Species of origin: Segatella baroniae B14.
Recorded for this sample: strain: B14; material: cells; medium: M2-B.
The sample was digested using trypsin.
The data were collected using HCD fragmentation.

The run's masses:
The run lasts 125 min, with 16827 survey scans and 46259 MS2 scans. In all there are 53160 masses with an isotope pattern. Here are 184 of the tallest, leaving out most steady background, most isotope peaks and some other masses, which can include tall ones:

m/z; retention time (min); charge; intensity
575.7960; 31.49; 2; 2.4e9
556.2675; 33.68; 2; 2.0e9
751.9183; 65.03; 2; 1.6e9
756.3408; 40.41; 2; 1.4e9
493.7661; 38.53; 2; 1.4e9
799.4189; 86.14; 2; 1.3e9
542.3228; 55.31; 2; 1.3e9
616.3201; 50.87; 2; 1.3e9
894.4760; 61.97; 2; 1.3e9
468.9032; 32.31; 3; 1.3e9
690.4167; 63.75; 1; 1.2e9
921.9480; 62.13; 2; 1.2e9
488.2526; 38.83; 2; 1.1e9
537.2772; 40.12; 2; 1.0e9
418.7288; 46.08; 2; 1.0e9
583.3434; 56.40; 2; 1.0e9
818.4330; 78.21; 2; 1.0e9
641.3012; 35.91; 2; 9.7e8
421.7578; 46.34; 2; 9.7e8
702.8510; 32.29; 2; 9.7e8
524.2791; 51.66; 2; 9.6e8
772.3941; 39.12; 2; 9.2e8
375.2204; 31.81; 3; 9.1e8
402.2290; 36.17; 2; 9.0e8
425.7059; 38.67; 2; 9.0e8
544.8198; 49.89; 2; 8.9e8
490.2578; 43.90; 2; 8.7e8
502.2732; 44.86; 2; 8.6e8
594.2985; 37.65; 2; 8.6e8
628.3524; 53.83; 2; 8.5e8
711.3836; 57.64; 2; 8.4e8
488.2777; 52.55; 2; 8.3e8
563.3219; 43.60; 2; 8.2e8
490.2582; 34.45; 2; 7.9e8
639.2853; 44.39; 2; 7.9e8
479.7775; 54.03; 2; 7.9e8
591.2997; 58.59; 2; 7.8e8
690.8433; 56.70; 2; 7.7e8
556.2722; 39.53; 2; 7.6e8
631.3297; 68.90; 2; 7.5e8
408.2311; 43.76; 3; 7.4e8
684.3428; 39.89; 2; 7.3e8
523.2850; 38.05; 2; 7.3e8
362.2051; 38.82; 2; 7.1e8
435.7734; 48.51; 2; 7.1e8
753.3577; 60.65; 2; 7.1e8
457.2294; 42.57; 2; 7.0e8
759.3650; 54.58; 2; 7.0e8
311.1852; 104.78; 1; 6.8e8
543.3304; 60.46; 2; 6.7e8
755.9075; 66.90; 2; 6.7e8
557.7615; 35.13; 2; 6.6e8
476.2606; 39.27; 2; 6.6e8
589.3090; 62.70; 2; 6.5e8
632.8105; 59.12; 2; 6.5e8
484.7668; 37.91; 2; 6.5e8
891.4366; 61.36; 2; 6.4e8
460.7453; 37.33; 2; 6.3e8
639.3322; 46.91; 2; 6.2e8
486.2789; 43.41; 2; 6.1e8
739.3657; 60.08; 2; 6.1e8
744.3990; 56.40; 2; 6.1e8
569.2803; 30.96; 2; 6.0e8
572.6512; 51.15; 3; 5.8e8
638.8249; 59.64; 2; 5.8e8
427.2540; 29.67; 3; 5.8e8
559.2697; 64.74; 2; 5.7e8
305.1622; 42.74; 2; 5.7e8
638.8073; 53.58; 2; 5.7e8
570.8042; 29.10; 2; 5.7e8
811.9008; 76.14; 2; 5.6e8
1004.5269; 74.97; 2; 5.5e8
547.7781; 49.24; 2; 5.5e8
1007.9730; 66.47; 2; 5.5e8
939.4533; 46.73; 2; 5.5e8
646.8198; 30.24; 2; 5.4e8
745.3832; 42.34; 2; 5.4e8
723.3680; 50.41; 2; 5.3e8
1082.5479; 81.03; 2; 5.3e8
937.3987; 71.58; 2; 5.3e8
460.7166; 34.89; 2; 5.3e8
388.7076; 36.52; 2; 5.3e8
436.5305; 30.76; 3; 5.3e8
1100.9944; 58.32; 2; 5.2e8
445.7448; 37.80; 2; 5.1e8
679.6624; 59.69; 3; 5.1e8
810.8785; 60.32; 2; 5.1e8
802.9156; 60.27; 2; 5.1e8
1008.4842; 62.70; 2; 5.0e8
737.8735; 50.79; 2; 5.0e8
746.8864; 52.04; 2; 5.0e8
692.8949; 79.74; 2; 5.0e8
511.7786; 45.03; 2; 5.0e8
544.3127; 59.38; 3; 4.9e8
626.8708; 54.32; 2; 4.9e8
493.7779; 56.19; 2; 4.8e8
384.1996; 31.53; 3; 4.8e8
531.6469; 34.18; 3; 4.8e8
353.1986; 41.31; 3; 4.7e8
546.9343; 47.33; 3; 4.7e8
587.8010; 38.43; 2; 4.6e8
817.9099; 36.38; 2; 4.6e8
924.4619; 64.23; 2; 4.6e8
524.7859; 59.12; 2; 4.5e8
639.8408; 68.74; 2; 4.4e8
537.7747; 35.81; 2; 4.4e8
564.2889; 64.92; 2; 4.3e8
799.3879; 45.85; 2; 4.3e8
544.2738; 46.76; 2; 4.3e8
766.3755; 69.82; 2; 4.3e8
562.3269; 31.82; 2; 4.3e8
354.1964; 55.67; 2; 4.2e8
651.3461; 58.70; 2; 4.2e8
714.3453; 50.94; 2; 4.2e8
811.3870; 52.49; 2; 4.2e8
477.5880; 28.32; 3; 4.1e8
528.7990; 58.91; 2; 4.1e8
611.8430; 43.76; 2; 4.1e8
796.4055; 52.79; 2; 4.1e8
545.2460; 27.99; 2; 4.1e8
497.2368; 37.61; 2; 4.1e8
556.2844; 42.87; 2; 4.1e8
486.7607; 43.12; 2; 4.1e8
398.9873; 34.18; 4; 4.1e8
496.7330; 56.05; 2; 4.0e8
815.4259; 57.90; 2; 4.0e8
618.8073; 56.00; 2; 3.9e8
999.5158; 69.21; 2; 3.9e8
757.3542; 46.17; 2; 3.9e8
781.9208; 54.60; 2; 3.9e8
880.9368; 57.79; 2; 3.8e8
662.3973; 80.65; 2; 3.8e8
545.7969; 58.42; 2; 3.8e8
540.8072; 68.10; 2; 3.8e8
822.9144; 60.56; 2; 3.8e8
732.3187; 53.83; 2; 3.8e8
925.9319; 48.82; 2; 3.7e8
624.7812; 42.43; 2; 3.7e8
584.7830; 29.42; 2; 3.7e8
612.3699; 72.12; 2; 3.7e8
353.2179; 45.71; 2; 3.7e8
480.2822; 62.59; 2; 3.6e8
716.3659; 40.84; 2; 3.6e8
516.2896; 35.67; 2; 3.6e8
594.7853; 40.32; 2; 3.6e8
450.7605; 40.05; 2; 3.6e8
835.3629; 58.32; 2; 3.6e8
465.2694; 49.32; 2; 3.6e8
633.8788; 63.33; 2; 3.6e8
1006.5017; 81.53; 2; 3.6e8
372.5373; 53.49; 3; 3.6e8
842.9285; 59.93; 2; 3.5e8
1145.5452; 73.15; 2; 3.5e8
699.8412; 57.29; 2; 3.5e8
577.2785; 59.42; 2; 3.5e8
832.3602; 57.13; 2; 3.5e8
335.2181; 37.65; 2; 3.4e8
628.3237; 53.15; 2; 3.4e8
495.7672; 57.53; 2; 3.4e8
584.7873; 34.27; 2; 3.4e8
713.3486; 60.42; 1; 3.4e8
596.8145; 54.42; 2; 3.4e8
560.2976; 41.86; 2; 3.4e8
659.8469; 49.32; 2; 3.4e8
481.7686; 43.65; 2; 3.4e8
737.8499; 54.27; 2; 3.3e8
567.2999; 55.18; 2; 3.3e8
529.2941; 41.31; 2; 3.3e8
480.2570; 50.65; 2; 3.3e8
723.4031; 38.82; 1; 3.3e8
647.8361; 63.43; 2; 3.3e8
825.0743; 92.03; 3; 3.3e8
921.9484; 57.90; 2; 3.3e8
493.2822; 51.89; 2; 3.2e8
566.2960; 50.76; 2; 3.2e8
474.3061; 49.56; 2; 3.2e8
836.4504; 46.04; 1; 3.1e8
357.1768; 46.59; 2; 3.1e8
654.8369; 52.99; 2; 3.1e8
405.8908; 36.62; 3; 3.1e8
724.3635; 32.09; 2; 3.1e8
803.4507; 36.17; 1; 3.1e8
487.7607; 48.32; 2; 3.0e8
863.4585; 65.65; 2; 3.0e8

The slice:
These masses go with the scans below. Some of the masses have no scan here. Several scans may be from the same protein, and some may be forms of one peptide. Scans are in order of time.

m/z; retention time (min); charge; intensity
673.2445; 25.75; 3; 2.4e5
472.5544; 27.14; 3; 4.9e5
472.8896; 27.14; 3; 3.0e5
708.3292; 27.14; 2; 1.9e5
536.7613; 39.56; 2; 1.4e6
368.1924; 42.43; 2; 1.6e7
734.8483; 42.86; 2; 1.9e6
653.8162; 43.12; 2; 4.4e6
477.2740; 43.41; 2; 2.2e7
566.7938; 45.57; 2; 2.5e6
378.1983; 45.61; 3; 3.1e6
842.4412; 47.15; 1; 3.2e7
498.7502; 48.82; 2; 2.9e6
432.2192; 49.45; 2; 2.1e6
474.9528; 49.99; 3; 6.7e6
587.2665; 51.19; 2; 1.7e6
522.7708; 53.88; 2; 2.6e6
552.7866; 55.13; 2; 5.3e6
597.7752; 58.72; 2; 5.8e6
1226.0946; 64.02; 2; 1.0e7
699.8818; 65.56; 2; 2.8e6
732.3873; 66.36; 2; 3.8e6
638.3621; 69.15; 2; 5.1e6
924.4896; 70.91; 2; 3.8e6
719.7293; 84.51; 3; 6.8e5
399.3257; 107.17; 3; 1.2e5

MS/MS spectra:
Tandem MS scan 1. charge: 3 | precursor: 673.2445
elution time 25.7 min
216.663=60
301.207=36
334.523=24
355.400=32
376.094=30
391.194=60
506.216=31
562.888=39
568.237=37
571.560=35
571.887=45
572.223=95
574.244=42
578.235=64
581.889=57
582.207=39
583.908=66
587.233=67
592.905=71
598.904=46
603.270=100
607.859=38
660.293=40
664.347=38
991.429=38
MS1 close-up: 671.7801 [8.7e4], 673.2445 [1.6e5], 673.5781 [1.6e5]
ID: unassigned

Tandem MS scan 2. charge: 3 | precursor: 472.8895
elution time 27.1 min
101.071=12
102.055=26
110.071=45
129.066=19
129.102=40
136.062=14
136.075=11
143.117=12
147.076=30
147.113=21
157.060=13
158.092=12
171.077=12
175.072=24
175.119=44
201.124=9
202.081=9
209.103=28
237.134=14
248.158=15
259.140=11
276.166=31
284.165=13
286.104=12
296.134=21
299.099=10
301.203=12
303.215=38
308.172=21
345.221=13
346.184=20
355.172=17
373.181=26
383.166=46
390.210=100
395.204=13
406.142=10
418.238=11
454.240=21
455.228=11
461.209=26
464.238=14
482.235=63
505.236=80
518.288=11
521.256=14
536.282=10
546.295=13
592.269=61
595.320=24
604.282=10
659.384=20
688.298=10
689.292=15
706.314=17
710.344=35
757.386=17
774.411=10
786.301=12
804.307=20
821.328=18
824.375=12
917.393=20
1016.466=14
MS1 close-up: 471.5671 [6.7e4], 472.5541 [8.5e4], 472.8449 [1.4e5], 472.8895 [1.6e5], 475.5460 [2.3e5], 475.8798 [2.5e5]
ID: SSAHVLDNSDNTR selected as M+1, 99%
Identified fragments:
175.12 y1
276.17 y2
390.21 y3
505.24 y4
592.27 y5
706.31 y6
821.33 y7
175.07 b2
383.17 b4
482.24 b5
595.32 b6
710.34 b7
158.09 y1-NH3
259.14 y2-NH3
373.18 y3-NH3
688.30 y6-H2O
689.29 y6-NH3
804.31 y7-NH3
917.39 y8-NH3
1016.47 y9-NH3
157.06 b2-H2O
147.08 a2
355.17 a4
454.24 a5
202.08 NS internal
209.10 AH internal
237.13 HV internal
296.13 SAH internal
308.17 AHV internal
395.20 SAHV internal
110.07 imm H

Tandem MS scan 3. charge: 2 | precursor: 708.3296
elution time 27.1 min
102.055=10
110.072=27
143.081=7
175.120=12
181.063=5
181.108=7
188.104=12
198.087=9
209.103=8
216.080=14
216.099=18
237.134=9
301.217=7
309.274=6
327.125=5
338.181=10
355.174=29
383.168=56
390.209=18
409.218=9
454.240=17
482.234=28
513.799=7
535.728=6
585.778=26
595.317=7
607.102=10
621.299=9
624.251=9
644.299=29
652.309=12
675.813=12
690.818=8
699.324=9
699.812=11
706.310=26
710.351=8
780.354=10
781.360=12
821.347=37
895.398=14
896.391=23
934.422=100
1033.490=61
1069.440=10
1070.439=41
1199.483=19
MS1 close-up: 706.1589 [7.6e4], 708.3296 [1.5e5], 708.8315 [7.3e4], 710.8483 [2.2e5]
ID: SSAHVLDNSDNTR, 99%
Identified fragments:
175.12 y1
390.21 y3
706.31 y6
821.35 y7
934.42 y8
1033.49 y9
585.78 y10^2+
621.30 y11^2+
383.17 b4
482.23 b5
595.32 b6
710.35 b7
355.17 a4
454.24 a5
699.32 precursor-H2O^2+
699.81 precursor-NH3^2+
181.11 AH-CO internal
188.10 NT-CO internal
198.09 NT-H2O internal
209.10 AH internal
216.10 NT internal
237.13 HV internal
110.07 imm H

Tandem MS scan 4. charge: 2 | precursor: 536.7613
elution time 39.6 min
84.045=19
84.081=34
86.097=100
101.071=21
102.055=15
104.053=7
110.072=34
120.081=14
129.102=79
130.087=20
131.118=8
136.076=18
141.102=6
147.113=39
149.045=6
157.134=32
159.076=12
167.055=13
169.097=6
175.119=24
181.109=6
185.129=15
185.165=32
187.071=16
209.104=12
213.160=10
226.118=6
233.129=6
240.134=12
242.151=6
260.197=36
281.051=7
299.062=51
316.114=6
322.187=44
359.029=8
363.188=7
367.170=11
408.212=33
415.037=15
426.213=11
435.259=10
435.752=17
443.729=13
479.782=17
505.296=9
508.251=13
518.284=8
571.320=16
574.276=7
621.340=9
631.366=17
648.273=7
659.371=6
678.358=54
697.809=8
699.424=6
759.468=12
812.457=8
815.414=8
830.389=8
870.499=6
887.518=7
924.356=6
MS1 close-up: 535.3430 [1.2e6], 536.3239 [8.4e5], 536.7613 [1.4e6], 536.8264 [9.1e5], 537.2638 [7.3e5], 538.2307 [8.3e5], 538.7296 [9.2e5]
ID: ADAHGLGFER, 95%
Identified fragments:
175.12 y1
508.25 y4
621.34 y5
678.36 y6
815.41 y7
408.21 y7^2+
443.73 y8^2+
187.07 b2
159.08 a2
84.05 imm E-H2O
86.10 imm L/I
102.06 imm E
110.07 imm H
120.08 imm F

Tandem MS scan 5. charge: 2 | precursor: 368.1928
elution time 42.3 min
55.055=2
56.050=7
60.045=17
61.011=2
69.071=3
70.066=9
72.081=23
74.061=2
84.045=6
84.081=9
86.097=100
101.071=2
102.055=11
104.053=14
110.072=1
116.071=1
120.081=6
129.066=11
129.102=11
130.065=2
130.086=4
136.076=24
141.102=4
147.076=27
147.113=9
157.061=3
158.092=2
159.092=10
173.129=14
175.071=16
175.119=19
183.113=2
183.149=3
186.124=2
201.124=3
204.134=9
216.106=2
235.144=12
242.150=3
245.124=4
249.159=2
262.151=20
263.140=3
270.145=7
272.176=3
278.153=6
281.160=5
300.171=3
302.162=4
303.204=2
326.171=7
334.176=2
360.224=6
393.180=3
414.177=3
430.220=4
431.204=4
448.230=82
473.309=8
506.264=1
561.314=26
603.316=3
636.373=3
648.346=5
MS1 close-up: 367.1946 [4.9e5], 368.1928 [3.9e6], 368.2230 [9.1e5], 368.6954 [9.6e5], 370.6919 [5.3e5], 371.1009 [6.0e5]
ID: none found

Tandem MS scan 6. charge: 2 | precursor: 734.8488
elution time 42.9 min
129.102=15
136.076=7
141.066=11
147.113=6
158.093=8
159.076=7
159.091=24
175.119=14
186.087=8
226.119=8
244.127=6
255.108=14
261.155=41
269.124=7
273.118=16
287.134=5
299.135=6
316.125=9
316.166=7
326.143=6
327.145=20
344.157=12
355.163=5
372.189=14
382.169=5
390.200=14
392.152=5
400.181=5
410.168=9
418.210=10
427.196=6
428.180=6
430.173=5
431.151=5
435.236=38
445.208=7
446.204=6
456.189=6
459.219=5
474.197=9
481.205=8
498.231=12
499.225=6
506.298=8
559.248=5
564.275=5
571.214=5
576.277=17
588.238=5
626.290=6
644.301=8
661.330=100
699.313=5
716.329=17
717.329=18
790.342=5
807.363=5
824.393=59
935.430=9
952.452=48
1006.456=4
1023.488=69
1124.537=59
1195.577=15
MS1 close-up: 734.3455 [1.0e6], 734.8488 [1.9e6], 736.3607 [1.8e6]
ID: GTNATAQYPEPYR selected as M+1, 99%
Identified fragments:
175.12 y1
435.24 y3
564.28 y4
661.33 y5
824.39 y6
952.45 y7
1023.49 y8
1124.54 y9
1195.58 y10
159.08 b2
273.12 b3
344.16 b4
445.21 b5
644.30 b7
807.36 b8
158.09 y1-NH3
418.21 y3-NH3
935.43 y7-NH3
1006.46 y8-NH3
141.07 b2-H2O
255.11 b3-H2O
326.14 b4-H2O
427.20 b5-H2O
428.18 b5-NH3
498.23 b6-H2O
626.29 b7-H2O
790.34 b8-NH3
186.09 NA internal
226.12 ATA-H2O internal
244.13 ATA internal
269.12 TNA-H2O internal
287.13 TNA internal
372.19 ATAQ internal
136.08 imm Y

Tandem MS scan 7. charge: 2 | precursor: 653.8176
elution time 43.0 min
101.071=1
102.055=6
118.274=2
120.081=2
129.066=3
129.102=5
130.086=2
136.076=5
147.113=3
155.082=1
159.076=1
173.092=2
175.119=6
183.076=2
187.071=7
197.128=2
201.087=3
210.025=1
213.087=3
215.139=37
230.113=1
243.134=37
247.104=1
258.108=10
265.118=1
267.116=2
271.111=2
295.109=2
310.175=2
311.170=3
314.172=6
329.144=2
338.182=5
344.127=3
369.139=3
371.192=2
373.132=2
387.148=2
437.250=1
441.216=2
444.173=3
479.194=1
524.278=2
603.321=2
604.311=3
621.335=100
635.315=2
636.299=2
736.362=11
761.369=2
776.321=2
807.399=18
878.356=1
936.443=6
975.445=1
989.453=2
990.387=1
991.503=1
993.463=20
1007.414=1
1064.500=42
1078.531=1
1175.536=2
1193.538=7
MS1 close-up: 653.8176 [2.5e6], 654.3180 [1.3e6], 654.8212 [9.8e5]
ID: IEAGEADPSVYR, 99%
Identified fragments:
175.12 y1
338.18 y2
437.25 y3
524.28 y4
621.34 y5
736.36 y6
807.40 y7
936.44 y8
993.46 y9
1064.50 y10
1193.54 y11
243.13 b2
314.17 b3
371.19 b4
603.32 y5-H2O
604.31 y5-NH3
975.45 y9-H2O
1175.54 y11-H2O
215.14 a2
101.07 AG-CO internal
129.07 AG internal
159.08 GE-CO internal
173.09 EA-CO internal
183.08 EA-H2O internal
187.07 GE internal
201.09 EA internal
213.09 DP internal
258.11 EAG internal
329.14 AGEA internal
373.13 GEAD internal
387.15 EAGE internal
102.06 imm E
136.08 imm Y

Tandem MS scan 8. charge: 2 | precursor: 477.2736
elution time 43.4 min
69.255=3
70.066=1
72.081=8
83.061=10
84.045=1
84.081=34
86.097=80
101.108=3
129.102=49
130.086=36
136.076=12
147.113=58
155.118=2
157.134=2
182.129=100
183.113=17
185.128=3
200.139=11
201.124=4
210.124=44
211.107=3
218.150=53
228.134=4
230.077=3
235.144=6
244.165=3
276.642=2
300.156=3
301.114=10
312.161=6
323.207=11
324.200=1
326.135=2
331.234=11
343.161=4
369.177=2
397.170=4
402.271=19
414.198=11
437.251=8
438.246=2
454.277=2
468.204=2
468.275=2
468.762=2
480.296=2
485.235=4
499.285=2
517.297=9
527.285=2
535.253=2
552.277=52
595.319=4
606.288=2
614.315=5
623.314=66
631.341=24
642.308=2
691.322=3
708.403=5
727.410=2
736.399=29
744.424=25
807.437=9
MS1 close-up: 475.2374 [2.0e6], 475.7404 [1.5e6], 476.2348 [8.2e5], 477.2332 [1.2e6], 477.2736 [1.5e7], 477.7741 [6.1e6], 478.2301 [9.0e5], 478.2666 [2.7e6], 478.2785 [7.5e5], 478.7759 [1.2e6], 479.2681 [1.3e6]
ID: unidentified

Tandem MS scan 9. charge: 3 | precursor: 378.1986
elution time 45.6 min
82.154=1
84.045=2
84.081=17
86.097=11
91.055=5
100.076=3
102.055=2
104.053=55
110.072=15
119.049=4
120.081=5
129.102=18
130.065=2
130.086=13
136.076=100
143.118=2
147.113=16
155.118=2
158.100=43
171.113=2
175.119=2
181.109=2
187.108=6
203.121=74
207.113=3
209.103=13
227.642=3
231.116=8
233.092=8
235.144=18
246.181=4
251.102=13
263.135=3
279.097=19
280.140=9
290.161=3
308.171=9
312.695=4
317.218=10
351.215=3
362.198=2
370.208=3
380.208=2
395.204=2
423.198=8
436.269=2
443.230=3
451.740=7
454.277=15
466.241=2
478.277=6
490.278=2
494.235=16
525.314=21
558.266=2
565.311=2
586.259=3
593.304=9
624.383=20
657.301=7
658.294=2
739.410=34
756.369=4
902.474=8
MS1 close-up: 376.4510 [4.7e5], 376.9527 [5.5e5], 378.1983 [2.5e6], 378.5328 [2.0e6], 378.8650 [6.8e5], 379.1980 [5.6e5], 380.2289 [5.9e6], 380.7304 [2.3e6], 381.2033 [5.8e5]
ID: MVYDVAHAVK, 99%
Identified fragments:
147.11 y1
246.18 y2
317.22 y3
454.28 y4
227.64 y4^2+
525.31 y5
624.38 y6
312.70 y6^2+
739.41 y7
370.21 y7^2+
902.47 y8
451.74 y8^2+
231.12 b2
129.10 y1-H2O
130.09 y1-NH3
436.27 y4-H2O
443.23 y8-NH3^2+
203.12 a2
143.12 VA-CO internal
171.11 VA internal
181.11 AH-CO internal
209.10 AH internal
251.10 YD-CO internal
279.10 YD internal
280.14 AHA internal
308.17 VAH internal
423.20 DVAH internal
84.08 imm K-NH3
104.05 imm M
110.07 imm H
136.08 imm Y

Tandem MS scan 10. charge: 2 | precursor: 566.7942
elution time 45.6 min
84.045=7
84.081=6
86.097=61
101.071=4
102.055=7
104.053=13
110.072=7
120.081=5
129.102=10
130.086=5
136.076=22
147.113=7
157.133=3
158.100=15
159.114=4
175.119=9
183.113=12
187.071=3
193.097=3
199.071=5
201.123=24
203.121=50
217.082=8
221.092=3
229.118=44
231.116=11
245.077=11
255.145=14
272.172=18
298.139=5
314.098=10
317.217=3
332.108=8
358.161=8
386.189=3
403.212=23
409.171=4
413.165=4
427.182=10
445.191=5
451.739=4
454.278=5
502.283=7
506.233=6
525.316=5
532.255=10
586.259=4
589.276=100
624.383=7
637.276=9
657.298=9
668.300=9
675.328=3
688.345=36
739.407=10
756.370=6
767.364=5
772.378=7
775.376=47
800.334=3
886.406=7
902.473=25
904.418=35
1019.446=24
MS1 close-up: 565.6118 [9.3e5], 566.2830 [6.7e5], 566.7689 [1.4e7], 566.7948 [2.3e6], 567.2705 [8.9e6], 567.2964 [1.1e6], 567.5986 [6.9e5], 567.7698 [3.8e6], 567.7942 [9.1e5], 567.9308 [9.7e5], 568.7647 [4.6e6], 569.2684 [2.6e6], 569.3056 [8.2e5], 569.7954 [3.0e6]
Same neutral mass as scan 9, at another charge and at about the same time. Shared peaks include that scan's y1, y3, y4, y5, y6, y7, y8 and y8^2+.
ID: MVYDVAHAVK, 99%
Identified fragments:
147.11 y1
317.22 y3
454.28 y4
525.32 y5
624.38 y6
739.41 y7
902.47 y8
451.74 y8^2+
231.12 b2
129.10 y1-H2O
130.09 y1-NH3
203.12 a2
84.08 imm K-NH3
104.05 imm M
110.07 imm H
136.08 imm Y
Likely co-fragmented peptide: LDESVGEMPR (2+), giving y1 175.12, b2 229.12, y2 272.17, b3 358.16, y3 403.21, b4 445.19, y4 532.26, y5 589.28, y6 688.35, y7 775.38, y8 904.42, y9 1019.45

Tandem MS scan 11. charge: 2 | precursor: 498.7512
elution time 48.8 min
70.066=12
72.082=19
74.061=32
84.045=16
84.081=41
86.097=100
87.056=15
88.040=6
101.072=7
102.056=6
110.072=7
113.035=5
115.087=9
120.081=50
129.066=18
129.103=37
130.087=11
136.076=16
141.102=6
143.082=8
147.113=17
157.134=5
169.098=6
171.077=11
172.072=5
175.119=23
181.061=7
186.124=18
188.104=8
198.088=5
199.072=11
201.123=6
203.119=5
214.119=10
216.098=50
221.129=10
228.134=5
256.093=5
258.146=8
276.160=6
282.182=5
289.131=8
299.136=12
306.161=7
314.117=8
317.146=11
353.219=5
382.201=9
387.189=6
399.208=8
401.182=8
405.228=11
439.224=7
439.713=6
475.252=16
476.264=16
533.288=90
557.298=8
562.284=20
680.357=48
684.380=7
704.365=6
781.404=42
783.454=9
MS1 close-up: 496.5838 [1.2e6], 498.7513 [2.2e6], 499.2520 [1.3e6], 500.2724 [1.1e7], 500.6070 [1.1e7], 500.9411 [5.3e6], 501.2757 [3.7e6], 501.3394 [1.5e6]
ID: TNTFGAVMR, 99%
Identified fragments:
175.12 y1
306.16 y2
405.23 y3
476.26 y4
533.29 y5
680.36 y6
781.40 y7
216.10 b2
317.15 b3
289.13 y2-NH3
382.20 y7-H2O^2+
439.22 y8-H2O^2+
439.71 y8-NH3^2+
198.09 b2-H2O
199.07 b2-NH3
299.14 b3-H2O
74.06 a1
188.10 a2
101.07 GA-CO internal
129.07 GA internal
228.13 GAV internal
72.08 imm V
87.06 imm N
120.08 imm F
Likely co-fragmented peptide: KIEGEFNLSAQEK (3+), giving y1 147.11, y4 475.25, b5 557.30, y5 562.28, b6 704.37

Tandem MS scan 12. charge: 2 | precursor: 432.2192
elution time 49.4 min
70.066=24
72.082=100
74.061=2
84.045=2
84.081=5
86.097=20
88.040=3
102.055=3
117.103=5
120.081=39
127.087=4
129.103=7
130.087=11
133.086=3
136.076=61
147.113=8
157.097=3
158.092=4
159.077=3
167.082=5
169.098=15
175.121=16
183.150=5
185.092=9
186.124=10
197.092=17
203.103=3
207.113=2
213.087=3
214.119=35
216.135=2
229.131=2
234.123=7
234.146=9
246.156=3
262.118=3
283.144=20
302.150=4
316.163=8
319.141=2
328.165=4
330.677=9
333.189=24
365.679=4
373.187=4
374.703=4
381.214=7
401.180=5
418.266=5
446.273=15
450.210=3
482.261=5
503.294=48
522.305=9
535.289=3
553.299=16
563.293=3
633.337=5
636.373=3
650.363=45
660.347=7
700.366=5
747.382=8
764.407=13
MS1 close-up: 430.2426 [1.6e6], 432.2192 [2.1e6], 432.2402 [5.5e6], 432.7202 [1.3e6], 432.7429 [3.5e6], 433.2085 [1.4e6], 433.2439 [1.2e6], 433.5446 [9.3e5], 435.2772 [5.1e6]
ID: YFATFSK, 98%
Identified fragments:
147.11 y1
234.15 y2
381.21 y3
482.26 y4
553.30 y5
700.37 y6
129.10 y1-H2O
130.09 y1-NH3
216.14 y2-H2O
535.29 y5-H2O
283.14 a2
74.06 imm T
84.08 imm K-NH3
120.08 imm F
136.08 imm Y

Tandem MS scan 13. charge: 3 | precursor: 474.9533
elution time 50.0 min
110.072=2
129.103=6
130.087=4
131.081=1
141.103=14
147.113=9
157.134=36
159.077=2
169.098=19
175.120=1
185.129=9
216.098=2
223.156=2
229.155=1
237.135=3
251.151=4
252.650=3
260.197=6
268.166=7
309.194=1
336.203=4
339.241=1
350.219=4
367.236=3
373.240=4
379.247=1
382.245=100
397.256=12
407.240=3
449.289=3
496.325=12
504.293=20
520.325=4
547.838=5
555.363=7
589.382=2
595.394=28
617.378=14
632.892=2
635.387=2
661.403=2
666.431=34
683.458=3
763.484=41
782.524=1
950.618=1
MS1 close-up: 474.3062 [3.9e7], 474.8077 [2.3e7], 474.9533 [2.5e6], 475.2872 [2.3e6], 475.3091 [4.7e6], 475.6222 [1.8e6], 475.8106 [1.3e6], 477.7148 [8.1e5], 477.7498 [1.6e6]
ID: TGGLSGPAVKPVALR, 90%
Identified fragments:
175.12 y1
555.36 y5
683.46 y6
782.52 y7
950.62 y9
547.84 y11^2+
632.89 y13^2+
661.40 y14^2+
159.08 b2
216.10 b3
666.43 y6-NH3
131.08 a2
Likely co-fragmented peptide: ALPAVVHIK (2+), giving y1 147.11, b2 185.13, y2 260.20, y3 397.26, y4 496.33, y5 595.39, y7 763.48

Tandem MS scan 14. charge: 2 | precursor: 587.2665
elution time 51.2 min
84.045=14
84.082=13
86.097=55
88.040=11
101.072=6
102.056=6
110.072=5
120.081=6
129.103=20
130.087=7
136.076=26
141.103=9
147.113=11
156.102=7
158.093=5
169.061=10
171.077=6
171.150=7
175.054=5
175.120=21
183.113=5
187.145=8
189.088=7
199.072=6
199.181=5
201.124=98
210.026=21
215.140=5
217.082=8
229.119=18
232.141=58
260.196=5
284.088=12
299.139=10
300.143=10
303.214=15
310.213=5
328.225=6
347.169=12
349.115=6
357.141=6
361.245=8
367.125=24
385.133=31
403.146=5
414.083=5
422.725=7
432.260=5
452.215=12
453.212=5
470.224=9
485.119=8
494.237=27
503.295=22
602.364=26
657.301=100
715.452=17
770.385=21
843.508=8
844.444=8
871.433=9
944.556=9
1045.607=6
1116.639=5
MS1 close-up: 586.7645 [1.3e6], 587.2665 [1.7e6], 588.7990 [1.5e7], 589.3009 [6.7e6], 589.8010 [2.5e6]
ID: EGDTIYFDGR selected as M+1, 99%
Identified fragments:
175.12 y1
232.14 y2
347.17 y3
494.24 y4
657.30 y5
770.39 y6
871.43 y7
403.15 b4
158.09 y1-NH3
169.06 b2-H2O
284.09 b3-H2O
385.13 b4-H2O
102.06 a1
187.15 TI-CO internal
189.09 DT-CO internal
199.07 DT-H2O internal
215.14 TI internal
217.08 DT internal
84.05 imm E-H2O
86.10 imm L/I
88.04 imm D
120.08 imm F
136.08 imm Y

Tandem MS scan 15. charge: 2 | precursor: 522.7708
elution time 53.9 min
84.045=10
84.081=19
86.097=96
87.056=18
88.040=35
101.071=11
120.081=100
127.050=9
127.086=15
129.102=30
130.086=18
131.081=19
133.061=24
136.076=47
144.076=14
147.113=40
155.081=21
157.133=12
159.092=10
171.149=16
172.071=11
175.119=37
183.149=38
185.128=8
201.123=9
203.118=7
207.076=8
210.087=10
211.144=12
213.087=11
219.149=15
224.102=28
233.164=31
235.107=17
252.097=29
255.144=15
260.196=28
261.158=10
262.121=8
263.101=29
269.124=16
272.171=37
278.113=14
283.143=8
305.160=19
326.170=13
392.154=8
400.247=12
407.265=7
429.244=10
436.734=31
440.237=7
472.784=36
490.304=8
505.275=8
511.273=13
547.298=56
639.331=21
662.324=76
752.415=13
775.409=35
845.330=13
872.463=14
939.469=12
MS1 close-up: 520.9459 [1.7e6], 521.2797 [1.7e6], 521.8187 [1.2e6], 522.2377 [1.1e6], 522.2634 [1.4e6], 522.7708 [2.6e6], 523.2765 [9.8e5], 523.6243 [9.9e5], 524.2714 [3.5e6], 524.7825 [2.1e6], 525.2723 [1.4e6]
ID: NGPLDFQPR selected as M+1, 99%
Identified fragments:
175.12 y1
272.17 y2
547.30 y4
662.32 y5
775.41 y6
872.46 y7
436.73 y7^2+
172.07 b2
269.12 b3
255.14 y2-NH3
252.10 b3-NH3
87.06 a1
144.08 a2
127.09 GP-CO internal
155.08 GP internal
183.15 PL-CO internal
211.14 PL internal
235.11 DF-CO internal
263.10 DF internal
326.17 PLD internal
84.05 imm Q-NH3
86.10 imm L/I
88.04 imm D
101.07 imm Q
120.08 imm F

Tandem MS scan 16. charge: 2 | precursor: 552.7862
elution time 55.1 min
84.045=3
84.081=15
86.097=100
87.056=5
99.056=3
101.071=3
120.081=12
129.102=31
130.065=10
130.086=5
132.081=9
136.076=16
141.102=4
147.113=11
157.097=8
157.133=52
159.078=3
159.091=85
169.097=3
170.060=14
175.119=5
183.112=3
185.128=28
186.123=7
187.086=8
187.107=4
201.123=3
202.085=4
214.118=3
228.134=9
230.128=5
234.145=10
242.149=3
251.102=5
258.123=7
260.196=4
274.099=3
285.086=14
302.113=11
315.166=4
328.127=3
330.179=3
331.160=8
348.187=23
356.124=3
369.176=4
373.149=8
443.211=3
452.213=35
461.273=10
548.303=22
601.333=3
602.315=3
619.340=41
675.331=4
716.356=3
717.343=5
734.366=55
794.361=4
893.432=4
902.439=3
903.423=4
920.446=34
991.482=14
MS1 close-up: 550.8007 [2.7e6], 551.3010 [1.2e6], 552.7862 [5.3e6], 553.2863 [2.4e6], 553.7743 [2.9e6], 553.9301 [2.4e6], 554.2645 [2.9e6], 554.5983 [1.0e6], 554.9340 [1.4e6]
ID: LAWDASLNSK, 99%
Identified fragments:
147.11 y1
234.15 y2
348.19 y3
461.27 y4
548.30 y5
619.34 y6
734.37 y7
920.45 y8
991.48 y9
185.13 b2
129.10 y1-H2O
130.09 y1-NH3
330.18 y3-H2O
331.16 y3-NH3
601.33 y6-H2O
602.32 y6-NH3
716.36 y7-H2O
717.34 y7-NH3
902.44 y8-H2O
903.42 y8-NH3
452.21 y8-NH3^2+
157.13 a2
183.11 SL-H2O internal
201.12 SL internal
228.13 LN internal
230.13 AW-CO internal
258.12 AW internal
302.11 WD internal
315.17 SLN internal
373.15 AWD internal
84.08 imm K-NH3
86.10 imm L/I
87.06 imm N
159.09 imm W

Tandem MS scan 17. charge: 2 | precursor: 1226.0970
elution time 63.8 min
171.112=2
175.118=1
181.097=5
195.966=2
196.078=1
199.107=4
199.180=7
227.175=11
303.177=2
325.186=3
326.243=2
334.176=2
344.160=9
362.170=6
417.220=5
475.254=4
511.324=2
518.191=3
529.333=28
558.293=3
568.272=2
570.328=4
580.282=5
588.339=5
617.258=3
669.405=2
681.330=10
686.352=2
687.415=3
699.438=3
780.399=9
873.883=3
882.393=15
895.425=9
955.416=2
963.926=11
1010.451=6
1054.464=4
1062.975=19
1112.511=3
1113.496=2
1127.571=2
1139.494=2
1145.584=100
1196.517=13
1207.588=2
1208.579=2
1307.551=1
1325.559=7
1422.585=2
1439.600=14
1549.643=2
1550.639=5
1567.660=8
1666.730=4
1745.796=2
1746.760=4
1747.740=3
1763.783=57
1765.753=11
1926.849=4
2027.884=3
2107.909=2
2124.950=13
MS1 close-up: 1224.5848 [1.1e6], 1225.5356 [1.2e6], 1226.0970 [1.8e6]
ID: unidentified
Several fragments fit a peptide of similar m/z: LLVPTYPVQNEGEDDVTYNQR (2+), giving y1 175.12, b2 227.18, y2 303.18, b3 326.24, y3 417.22, y4 580.28, y5 681.33, y6 780.40, y7 895.43, y8 1010.45, y9 1139.49, y10 1196.52, y11 1325.56, y12 1439.60, y13 1567.66, y14 1666.73, y15 1763.78, y16 1926.85, y17 2027.88, y18 2124.95

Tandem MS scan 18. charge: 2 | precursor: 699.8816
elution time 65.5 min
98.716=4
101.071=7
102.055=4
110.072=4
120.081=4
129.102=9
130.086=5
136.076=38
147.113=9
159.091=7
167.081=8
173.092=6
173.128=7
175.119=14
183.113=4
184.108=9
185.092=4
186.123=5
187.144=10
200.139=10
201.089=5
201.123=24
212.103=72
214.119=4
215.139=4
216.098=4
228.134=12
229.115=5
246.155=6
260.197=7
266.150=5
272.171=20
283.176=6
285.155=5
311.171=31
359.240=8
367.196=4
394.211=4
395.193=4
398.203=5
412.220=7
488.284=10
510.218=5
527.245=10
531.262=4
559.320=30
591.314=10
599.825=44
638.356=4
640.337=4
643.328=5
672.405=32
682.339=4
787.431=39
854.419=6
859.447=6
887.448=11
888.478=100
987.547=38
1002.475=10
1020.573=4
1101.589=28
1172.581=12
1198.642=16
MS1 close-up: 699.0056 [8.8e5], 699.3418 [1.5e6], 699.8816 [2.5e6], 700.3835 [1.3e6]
ID: LSPNVTDIAEIAR, 99%
Identified fragments:
175.12 y1
246.16 y2
359.24 y3
488.28 y4
559.32 y5
672.41 y6
787.43 y7
888.48 y8
987.55 y9
1101.59 y10
1198.64 y11
599.83 y11^2+
201.12 b2
412.22 b4
591.31 y11-NH3^2+
183.11 b2-H2O
394.21 b4-H2O
395.19 b4-NH3
173.13 a2
167.08 SP-H2O internal
184.11 PN-CO internal
185.09 SP internal
186.12 NV-CO internal
212.10 PN internal
214.12 NV internal
311.17 PNV internal
398.20 SPNV internal
527.25 PNVTD internal
102.06 imm E

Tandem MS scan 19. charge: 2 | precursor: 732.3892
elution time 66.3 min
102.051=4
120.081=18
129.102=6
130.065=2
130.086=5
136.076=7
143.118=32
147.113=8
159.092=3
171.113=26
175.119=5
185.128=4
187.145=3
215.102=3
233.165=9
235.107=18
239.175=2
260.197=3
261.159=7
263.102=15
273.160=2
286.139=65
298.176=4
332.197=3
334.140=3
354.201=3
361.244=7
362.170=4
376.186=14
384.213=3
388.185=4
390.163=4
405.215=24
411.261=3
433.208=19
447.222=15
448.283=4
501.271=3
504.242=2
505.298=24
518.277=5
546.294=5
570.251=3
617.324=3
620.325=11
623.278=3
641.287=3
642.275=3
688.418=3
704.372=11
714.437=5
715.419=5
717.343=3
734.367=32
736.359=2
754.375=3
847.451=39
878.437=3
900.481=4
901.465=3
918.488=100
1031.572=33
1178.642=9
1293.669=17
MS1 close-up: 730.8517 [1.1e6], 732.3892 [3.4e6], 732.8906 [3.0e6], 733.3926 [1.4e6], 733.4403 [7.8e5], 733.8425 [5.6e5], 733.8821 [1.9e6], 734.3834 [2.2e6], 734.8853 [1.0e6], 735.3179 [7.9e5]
ID: AVDFIALNDGSTIK, 99%
Identified fragments:
147.11 y1
260.20 y2
361.24 y3
505.30 y5
620.33 y6
734.37 y7
847.45 y8
918.49 y9
1031.57 y10
1178.64 y11
1293.67 y12
171.11 b2
286.14 b3
433.21 b4
546.29 b5
617.32 b6
129.10 y1-H2O
130.09 y1-NH3
717.34 y7-NH3
900.48 y9-H2O
901.47 y9-NH3
143.12 a2
405.22 a4
185.13 IA internal
215.10 VD internal
233.17 FI-CO internal
235.11 DF-CO internal
261.16 FI internal
263.10 DF internal
332.20 FIA internal
362.17 VDF internal
376.19 DFI internal
447.22 DFIA internal
120.08 imm F

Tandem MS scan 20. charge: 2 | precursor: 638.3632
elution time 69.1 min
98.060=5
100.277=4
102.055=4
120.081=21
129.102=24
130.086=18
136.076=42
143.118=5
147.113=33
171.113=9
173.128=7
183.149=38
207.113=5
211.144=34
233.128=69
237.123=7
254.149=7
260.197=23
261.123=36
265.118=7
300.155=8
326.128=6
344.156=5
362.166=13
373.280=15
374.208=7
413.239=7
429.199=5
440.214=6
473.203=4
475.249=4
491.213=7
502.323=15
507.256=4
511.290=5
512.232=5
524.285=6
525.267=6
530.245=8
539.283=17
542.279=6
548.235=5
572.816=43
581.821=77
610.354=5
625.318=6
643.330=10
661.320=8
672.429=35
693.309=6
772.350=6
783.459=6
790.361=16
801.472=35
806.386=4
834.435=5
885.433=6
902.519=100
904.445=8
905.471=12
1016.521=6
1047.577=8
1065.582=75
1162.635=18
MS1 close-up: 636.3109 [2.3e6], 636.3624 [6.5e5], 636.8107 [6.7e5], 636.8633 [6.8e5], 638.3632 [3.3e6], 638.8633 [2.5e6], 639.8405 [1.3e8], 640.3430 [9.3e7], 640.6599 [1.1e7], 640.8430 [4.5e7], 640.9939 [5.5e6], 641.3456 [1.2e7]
ID: LPYTEGIEILK, 99%
Identified fragments:
147.11 y1
260.20 y2
373.28 y3
502.32 y4
672.43 y6
801.47 y7
902.52 y8
1065.58 y9
1162.64 y10
581.82 y10^2+
211.14 b2
374.21 b3
661.32 b6
1016.52 b9
129.10 y1-H2O
130.09 y1-NH3
783.46 y7-H2O
1047.58 y9-H2O
524.29 y9-H2O^2+
572.82 y10-H2O^2+
885.43 b8-H2O
183.15 a2
143.12 GI-CO internal
171.11 GI internal
233.13 PY-CO internal
237.12 YT-CO internal
261.12 PY internal
265.12 YT internal
300.16 EGI internal
413.24 GIEI internal
429.20 EGIE internal
491.21 PYTE internal
548.24 PYTEG internal
102.06 imm E
136.08 imm Y

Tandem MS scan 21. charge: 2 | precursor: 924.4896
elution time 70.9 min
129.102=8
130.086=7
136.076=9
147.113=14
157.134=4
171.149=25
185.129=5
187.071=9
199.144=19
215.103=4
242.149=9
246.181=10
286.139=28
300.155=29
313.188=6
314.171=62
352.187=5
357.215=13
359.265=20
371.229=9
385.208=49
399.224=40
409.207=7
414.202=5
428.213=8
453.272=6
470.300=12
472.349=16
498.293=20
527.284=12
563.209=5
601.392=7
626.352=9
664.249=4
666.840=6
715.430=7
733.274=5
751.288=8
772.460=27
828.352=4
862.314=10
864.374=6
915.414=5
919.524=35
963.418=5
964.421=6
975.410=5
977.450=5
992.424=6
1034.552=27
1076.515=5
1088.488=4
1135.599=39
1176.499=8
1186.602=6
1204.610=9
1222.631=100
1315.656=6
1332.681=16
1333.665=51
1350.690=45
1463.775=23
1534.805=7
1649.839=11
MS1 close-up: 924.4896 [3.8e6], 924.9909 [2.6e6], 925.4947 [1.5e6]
ID: VVDALQSTDFGNEILVK, 99%
Identified fragments:
147.11 y1
246.18 y2
359.27 y3
472.35 y4
601.39 y5
715.43 y6
772.46 y7
919.52 y8
1034.55 y9
1135.60 y10
1222.63 y11
1350.69 y12
1463.78 y13
1534.81 y14
1649.84 y15
199.14 b2
314.17 b3
385.21 b4
498.29 b5
626.35 b6
129.10 y1-H2O
130.09 y1-NH3
1204.61 y11-H2O
1332.68 y12-H2O
1333.67 y12-NH3
666.84 y12-H2O^2+
171.15 a2
357.22 a4
470.30 a5
157.13 AL-CO internal
185.13 AL internal
187.07 DA internal
215.10 VD internal
242.15 LQ internal
286.14 VDA internal
300.16 DAL internal
313.19 ALQ internal
399.22 VDAL internal
428.21 DALQ internal

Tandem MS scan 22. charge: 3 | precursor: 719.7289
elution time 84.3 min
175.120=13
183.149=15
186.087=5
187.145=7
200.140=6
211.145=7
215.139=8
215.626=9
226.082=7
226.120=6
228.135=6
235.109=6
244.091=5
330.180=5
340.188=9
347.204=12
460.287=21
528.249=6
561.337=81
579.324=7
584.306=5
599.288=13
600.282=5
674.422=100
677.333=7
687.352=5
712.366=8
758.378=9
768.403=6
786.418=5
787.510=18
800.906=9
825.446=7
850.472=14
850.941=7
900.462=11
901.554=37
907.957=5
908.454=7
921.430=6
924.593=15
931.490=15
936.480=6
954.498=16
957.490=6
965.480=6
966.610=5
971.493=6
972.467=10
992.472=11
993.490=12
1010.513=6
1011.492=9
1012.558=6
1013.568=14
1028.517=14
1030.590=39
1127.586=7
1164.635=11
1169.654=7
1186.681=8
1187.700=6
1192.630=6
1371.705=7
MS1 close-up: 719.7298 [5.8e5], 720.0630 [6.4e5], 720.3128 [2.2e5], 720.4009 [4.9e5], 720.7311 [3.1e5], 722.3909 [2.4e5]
ID: no confident match

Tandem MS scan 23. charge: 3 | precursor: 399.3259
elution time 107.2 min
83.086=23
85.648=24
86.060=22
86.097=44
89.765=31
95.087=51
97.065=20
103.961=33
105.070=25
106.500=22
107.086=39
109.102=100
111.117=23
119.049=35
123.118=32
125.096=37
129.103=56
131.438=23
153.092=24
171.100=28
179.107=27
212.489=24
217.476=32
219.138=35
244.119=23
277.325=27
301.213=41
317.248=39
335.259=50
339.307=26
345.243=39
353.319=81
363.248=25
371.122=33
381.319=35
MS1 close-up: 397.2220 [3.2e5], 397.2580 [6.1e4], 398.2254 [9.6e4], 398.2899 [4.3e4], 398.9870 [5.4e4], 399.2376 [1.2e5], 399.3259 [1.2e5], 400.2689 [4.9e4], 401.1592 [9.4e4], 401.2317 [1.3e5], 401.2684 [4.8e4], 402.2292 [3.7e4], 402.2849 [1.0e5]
ID: no reliable match

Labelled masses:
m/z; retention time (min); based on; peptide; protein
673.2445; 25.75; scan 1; unlabelled; -
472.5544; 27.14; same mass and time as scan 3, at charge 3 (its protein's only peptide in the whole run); SSAHVLDNSDNTR; Putative lipoprotein (D8DTP3) (rests on one peptide)
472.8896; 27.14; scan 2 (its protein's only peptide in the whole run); SSAHVLDNSDNTR selected as M+1; Putative lipoprotein (D8DTP3) (rests on one peptide)
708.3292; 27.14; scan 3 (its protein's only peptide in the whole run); SSAHVLDNSDNTR; Putative lipoprotein (D8DTP3) (rests on one peptide)
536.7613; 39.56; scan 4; ADAHGLGFER; Alpha-glucuronidase (D7SFH0)
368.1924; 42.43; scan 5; unlabelled; -
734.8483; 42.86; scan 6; GTNATAQYPEPYR selected as M+1; Alpha-glucuronidase (D7SFH0)
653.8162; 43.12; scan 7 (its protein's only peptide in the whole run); IEAGEADPSVYR; Transcriptional regulator (D8DU54) (rests on one peptide)
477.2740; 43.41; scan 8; unlabelled; -
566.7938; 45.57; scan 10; MVYDVAHAVK; pyrD
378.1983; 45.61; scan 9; MVYDVAHAVK; pyrD
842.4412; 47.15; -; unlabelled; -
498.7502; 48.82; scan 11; TNTFGAVMR; asnS
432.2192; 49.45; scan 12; YFATFSK; Alpha-glucuronidase (D7SFH0)
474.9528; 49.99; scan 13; TGGLSGPAVKPVALR; pyrD
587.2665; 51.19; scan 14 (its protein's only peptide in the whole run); EGDTIYFDGR selected as M+1; Transcriptional regulator (D8DU54) (rests on one peptide)
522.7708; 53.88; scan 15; NGPLDFQPR selected as M+1; Alpha-glucuronidase (D7SFH0)
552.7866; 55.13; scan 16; LAWDASLNSK; Alpha-glucuronidase (D7SFH0)
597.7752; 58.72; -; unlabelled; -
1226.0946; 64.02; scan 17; unlabelled; -
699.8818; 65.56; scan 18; LSPNVTDIAEIAR; pyrD
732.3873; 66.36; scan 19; AVDFIALNDGSTIK; asnS
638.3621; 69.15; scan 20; LPYTEGIEILK; asnS
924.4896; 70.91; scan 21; VVDALQSTDFGNEILVK; asnS
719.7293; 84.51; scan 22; unlabelled; -
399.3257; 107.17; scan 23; unlabelled; -

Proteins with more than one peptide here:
- Scans 4, 6, 12, 15 and 16: 5 peptides of Alpha-glucuronidase (PBR_0398, D7SFH0, Segatella baroniae). These scans cover residues 331-339, 421-430, 504-513, 517-529 and 619-625 of its 629 residues.
- Scans 7 and 14: 2 peptides of Transcriptional regulator (PBR_2325, D8DU54, Segatella baroniae). These scans cover residues 40-51 and 155-164 of its 184 residues.
- Scans 9, 10, 13 and 18: 3 peptides of Dihydroorotate dehydrogenase (pyrD, D8DZB0, Segatella baroniae). These scans cover residues 166-178 and 212-236 of its 302 residues.
- Scans 11, 19, 20 and 21: 4 peptides of Asparagine--tRNA ligase (asnS, D8DZW3, Segatella baroniae). These scans cover residues 6-22, 33-46, 126-134 and 304-314 of its 337 residues.